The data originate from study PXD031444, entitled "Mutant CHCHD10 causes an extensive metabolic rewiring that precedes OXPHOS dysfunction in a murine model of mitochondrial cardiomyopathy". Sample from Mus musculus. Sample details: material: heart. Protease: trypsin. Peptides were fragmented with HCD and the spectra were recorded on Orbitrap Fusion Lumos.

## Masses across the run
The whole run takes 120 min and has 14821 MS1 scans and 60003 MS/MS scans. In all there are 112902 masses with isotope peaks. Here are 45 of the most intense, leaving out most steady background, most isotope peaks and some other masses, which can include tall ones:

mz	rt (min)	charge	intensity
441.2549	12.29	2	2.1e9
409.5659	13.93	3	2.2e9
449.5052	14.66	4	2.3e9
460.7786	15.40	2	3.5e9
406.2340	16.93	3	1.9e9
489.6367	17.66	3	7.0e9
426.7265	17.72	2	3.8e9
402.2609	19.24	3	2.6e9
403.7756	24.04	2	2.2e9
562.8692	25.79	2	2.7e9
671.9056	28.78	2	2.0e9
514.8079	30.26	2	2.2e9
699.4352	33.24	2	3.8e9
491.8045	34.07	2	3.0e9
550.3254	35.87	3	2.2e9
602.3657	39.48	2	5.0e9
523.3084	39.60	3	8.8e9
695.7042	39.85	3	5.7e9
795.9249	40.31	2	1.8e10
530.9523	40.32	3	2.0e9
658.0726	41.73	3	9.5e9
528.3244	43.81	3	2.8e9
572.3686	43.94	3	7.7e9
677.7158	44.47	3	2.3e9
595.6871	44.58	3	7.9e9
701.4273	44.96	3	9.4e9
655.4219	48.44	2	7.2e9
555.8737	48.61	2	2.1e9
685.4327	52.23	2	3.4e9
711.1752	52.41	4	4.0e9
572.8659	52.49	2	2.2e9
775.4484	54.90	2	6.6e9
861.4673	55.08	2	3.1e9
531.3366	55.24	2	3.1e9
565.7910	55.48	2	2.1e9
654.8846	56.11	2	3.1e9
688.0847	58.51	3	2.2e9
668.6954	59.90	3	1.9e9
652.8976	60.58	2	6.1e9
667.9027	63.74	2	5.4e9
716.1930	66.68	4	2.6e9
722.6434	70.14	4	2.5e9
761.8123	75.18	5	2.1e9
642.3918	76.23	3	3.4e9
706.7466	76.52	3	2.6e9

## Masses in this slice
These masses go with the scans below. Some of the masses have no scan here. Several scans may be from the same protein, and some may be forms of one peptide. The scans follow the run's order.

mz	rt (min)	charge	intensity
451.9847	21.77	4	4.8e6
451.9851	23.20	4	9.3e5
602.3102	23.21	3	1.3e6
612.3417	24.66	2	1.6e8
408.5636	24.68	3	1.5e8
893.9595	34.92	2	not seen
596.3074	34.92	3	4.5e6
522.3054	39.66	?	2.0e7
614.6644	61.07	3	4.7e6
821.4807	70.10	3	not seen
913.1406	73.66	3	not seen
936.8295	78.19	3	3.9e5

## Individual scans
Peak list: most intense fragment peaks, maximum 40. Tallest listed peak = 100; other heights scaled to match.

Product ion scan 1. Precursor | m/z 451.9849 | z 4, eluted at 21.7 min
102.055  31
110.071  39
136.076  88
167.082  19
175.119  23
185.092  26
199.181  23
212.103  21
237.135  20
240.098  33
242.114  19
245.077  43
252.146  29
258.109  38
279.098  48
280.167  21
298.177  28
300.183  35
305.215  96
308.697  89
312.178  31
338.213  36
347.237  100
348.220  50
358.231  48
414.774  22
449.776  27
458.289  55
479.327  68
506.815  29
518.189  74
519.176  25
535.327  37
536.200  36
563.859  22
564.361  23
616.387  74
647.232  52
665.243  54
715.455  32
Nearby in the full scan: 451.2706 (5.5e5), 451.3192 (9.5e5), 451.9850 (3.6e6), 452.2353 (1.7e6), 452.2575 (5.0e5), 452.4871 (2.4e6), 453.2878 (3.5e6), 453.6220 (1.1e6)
Interpreted peaks: Imm-E (102.06); Imm-H (110.07); Imm-Y (136.08); y1 (175.12); tag ion (305.22); y2 (312.18)
Potential peptides: {"(tmtpro)-QEYDEAGPSIVHR": "low, 60%"}
Protein: Actin, aortic smooth muscle (Acta2, P62737) (or a close relative), if the peptide is right

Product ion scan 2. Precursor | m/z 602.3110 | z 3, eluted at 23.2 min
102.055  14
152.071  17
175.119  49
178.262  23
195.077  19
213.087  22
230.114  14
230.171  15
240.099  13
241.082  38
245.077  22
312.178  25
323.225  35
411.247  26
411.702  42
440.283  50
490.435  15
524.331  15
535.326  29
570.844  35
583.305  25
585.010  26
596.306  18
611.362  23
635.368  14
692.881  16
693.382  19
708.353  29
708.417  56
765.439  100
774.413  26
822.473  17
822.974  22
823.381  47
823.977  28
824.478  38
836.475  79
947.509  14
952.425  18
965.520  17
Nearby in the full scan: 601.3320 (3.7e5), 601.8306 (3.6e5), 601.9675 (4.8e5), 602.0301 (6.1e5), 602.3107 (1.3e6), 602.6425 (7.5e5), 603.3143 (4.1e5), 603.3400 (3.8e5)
Interpreted peaks: Imm-E (102.06); y1 (175.12); int. DE (245.08); y2 (312.18); y3 (411.25); y4 (524.33); prec-H2O+++ (596.31); y5 (611.36); b3-NH3 (708.35); y6 (708.42); y7 (765.44); b4-NH3 (823.38); y8 (836.48); y9-H2O (947.51); b5-NH3 (952.43); y9 (965.52)
Potential peptides: {"(tmtpro)-QEYDEAGPSIVHR": "very high, 99%"}
Protein: Actin, aortic smooth muscle (Acta2, P62737) (or a close relative)

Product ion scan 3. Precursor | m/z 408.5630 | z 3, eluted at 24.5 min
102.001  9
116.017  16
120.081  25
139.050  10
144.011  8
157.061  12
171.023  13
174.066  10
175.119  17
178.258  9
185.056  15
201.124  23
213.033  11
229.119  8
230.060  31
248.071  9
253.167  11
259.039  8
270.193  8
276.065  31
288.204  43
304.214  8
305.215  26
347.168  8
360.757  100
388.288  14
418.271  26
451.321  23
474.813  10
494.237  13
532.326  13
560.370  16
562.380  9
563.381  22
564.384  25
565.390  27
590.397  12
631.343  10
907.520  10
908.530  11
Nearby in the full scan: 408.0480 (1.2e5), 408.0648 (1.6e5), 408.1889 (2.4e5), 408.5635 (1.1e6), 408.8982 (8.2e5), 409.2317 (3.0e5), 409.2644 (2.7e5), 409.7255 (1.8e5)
Interpreted peaks: a2 (248.07); b2 (276.07); y2++ (304.21); tag ion (305.22); y3++ (360.76); y4++ (418.27); y1 (451.32); y5++ (474.81); y6++ (532.33); y2-NH3 (590.40)
Potential peptides: {"C(cam)DIDIRK(tmtpro)": "very high, 99%"}
Protein: Actin, aortic smooth muscle (Acta2, P62737) (or a close relative)

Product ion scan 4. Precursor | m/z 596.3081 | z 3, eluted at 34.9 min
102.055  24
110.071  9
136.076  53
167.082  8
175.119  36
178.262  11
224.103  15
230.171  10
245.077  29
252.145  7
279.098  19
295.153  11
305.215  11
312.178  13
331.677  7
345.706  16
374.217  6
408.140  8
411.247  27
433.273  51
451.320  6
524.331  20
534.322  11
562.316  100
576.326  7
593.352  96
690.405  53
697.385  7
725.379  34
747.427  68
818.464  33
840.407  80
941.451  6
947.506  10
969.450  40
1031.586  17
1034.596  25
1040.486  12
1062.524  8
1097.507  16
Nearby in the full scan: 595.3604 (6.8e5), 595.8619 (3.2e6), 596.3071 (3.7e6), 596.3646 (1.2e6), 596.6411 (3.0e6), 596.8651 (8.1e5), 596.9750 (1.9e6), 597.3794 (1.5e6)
Compared with scan 2, this peptide measures about 18.01 Da lighter. The peaks in common include scan 2's y1, y2, y3 and y4. Moved by the same mass: that scan's y5 to 593.35, y6 to 690.41, y7 to 747.43, y8 to 818.46, y9 to 947.51.
Interpreted peaks: Imm-E (102.06); Imm-H (110.07); Imm-Y (136.08); int. PS(-h2o) (167.08); y1 (175.12); int. GPS(-h2o) (224.10); int. DE (245.08); int. YD (279.10); y2-NH3 (295.15); tag ion (305.22); y2 (312.18); y6++ (345.71); y7++ (374.22); int. EYD (408.14); y3 (411.25); b1 (433.27); y4 (524.33); a2 (534.32); b2 (562.32); y5-NH3 (576.33); y5 (593.35); y6 (690.41); a3 (697.39); b3 (725.38); y7 (747.43); y8 (818.46); b4 (840.41); a5 (941.45); y9 (947.51); b5 (969.45); b6 (1040.49); y10 (1062.52); b7 (1097.51)
Potential peptides: {"(tmtpro)-QEYDEAGPS(-h2o)IVHR": "high, 90%"}
Protein: Actin, aortic smooth muscle (Acta2, P62737) (or a close relative)

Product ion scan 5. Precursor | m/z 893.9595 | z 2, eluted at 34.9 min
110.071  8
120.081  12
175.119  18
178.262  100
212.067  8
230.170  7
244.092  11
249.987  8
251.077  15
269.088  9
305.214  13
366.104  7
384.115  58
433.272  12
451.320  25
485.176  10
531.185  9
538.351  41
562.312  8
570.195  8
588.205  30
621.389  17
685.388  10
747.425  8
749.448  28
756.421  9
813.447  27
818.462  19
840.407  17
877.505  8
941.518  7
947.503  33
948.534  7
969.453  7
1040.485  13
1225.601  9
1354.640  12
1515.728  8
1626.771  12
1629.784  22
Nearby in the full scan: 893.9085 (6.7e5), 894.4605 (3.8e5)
Same neutral mass as scan 4, at another charge and at about the same time. Recurring here: that scan's b2, b4, b5, b6, y1, y7, y8 and y9.
Interpreted peaks: Imm-H (110.07); y1 (175.12); tag ion (305.21); b1 (433.27); b2 (562.31); y7 (747.43); y8 (818.46); b4 (840.41); y9 (947.50); b5 (969.45); b6 (1040.49); y11 (1225.60); y12 (1354.64)
Potential peptides: {"(tmtpro)-QEYDEAGPS(-h2o)IVHR": "moderate, 80%"}
Protein: Actin, aortic smooth muscle (Acta2, P62737) (or a close relative), if the peptide is right

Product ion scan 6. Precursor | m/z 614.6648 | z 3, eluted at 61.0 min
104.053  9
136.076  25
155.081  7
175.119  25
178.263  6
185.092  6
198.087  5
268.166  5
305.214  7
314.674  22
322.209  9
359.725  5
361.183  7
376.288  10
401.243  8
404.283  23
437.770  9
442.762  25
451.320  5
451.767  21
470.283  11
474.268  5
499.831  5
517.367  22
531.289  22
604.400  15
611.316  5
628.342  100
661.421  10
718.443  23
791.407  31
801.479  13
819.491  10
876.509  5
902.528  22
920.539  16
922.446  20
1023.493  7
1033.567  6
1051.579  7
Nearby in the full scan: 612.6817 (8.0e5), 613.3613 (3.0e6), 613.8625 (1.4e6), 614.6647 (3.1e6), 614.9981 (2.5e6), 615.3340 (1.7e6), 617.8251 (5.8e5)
Interpreted peaks: Imm-M (104.05); Imm-Y (136.08); int. PG (155.08); y1 (175.12); int. PGI (268.17); tag ion (305.21); y6++ (314.67); y3 (361.18); a1 (376.29); b1 (404.28); y4 (474.27); b2 (517.37); y5 (531.29); b3 (604.40); y6-NH3 (611.32); y6 (628.34); b4 (661.42); b5 (718.44); y7 (791.41); b6-H2O (801.48); b6 (819.49); b7-H2O (902.53); b7 (920.54); y8 (922.45); y9 (1023.49); b8-H2O (1033.57); b8 (1051.58)
Potential peptides: {"(tmtpro)-VLSGGTTMYPGIADR": "low, 50%", "(tmtpro)-VLSGGTTMYPGLADR": "low, 50%"}
These differ only by I and L, which have the same mass.
Protein: Actin, aortic smooth muscle (Acta2, P62737) (or a close relative)

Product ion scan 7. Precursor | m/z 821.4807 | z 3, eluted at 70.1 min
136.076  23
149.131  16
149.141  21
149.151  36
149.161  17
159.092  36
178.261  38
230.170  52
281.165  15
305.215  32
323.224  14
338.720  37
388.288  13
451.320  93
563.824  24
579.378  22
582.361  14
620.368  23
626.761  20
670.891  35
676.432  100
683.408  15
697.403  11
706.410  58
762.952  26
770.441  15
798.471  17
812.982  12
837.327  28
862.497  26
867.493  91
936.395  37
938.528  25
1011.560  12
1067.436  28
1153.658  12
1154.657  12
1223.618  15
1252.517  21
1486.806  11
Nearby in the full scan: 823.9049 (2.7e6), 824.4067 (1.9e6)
Interpreted peaks: tag ion (305.22); y1 (451.32); b4++ (563.82); y2 (582.36); b5++ (620.37); b6++ (670.89); y3 (683.41); b7-H2O++ (697.40); b7++ (706.41); b8++ (762.95); y4 (770.44); b9++ (798.47); y5 (867.49); y6 (938.53)
Potential peptides: {"(tmtpro)-MQ(deam)K(tmtpro)EITALAPSTMK(tmtpro)": "high, 90%"}
Protein: Actin, aortic smooth muscle (Acta2, P62737) (or a close relative)

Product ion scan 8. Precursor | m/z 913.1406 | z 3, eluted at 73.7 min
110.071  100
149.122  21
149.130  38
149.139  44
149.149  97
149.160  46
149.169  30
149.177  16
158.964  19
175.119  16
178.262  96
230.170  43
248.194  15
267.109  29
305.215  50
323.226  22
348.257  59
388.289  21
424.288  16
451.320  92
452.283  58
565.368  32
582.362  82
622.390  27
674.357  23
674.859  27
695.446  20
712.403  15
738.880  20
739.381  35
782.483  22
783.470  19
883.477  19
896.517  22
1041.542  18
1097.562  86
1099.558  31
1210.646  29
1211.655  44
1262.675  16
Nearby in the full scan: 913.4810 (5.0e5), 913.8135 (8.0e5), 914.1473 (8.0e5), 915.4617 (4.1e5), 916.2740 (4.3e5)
Interpreted peaks: Imm-H (110.07); int. HE (267.11); tag ion (305.22); a1 (424.29); y1 (451.32); b1 (452.28); b2 (565.37); y2 (582.36); b3 (622.39); b10++ (674.36); b10++ isotope (674.86); y3 (695.45); b11++ (738.88); b11++ isotope (739.38); y4 (782.48); y5 (896.52); b8 (1097.56); b9 (1210.65)
Potential peptides: {"(tmtpro)-FIGMESAGIHETTYNSIMK(tmtpro)": "high, 90%"}
Protein: Actin, aortic smooth muscle (Acta2, P62737) (or a close relative)

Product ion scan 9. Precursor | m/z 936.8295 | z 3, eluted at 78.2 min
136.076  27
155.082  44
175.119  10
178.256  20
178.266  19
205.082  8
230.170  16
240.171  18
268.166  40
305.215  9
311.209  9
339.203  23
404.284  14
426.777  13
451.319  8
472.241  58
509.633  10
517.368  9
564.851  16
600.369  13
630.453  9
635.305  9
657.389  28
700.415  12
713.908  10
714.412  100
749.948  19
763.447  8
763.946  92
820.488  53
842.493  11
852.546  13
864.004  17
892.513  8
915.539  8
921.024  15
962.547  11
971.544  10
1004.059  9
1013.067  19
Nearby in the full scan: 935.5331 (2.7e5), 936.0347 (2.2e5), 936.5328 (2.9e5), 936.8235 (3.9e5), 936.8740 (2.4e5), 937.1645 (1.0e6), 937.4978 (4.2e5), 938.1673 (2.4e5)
Interpreted peaks: Imm-Y (136.08); int. PG (155.08); y2 (205.08); int. PGI (268.17); tag ion (305.22); int. PGIA (339.20); b2++ (426.78); y5 (472.24); b4++ (564.85); b5++ (600.37); y6 (635.31); b6++ (657.39); b7++ (714.41); b8++ (763.95); b9++ (820.49); b2 (852.55); b10++ (864.00); b11++ (892.51); b12++ (921.02); b13-H2O++ (962.55); b13++ (971.54); b14-H2O++ (1013.07)
Potential peptides: {"(tmtpro)-K(tmtpro)DLYANNVLSGGTTMYPGIAD": "very high, 99%"}
Protein: Actin, aortic smooth muscle (Acta2, P62737) (or a close relative)

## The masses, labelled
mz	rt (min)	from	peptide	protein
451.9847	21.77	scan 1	(tmtpro)-QEYDEAGPSIVHR (uncertain)	Acta2 (or a close relative), if the peptide is right
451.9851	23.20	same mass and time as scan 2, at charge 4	(tmtpro)-QEYDEAGPSIVHR	Acta2 (or a close relative)
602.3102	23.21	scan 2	(tmtpro)-QEYDEAGPSIVHR	Acta2 (or a close relative)
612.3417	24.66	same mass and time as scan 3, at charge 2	C(cam)DIDIRK(tmtpro)	Acta2 (or a close relative)
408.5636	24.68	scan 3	C(cam)DIDIRK(tmtpro)	Acta2 (or a close relative)
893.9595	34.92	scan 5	(tmtpro)-QEYDEAGPS(-h2o)IVHR (uncertain)	Acta2 (or a close relative), if the peptide is right
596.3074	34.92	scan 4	(tmtpro)-QEYDEAGPS(-h2o)IVHR	Acta2 (or a close relative)
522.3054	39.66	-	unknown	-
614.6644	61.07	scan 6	(tmtpro)-VLSGGTTMYPGIADR (I or L uncertain)	Acta2 (or a close relative)
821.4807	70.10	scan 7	(tmtpro)-MQ(deam)K(tmtpro)EITALAPSTMK(tmtpro)	Acta2 (or a close relative)
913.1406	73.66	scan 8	(tmtpro)-FIGMESAGIHETTYNSIMK(tmtpro)	Acta2 (or a close relative)
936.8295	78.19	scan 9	(tmtpro)-K(tmtpro)DLYANNVLSGGTTMYPGIAD	Acta2 (or a close relative)

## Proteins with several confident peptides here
- Scans 2, 3, 4, 6, 7, 8 and 9: 6 peptides of Actin, aortic smooth muscle (Acta2, P62737). These scans cover residues 268-328 and 362-374 of its 377 residues. Each could also come from a close relative. Scans 1 and 5 may belong here too.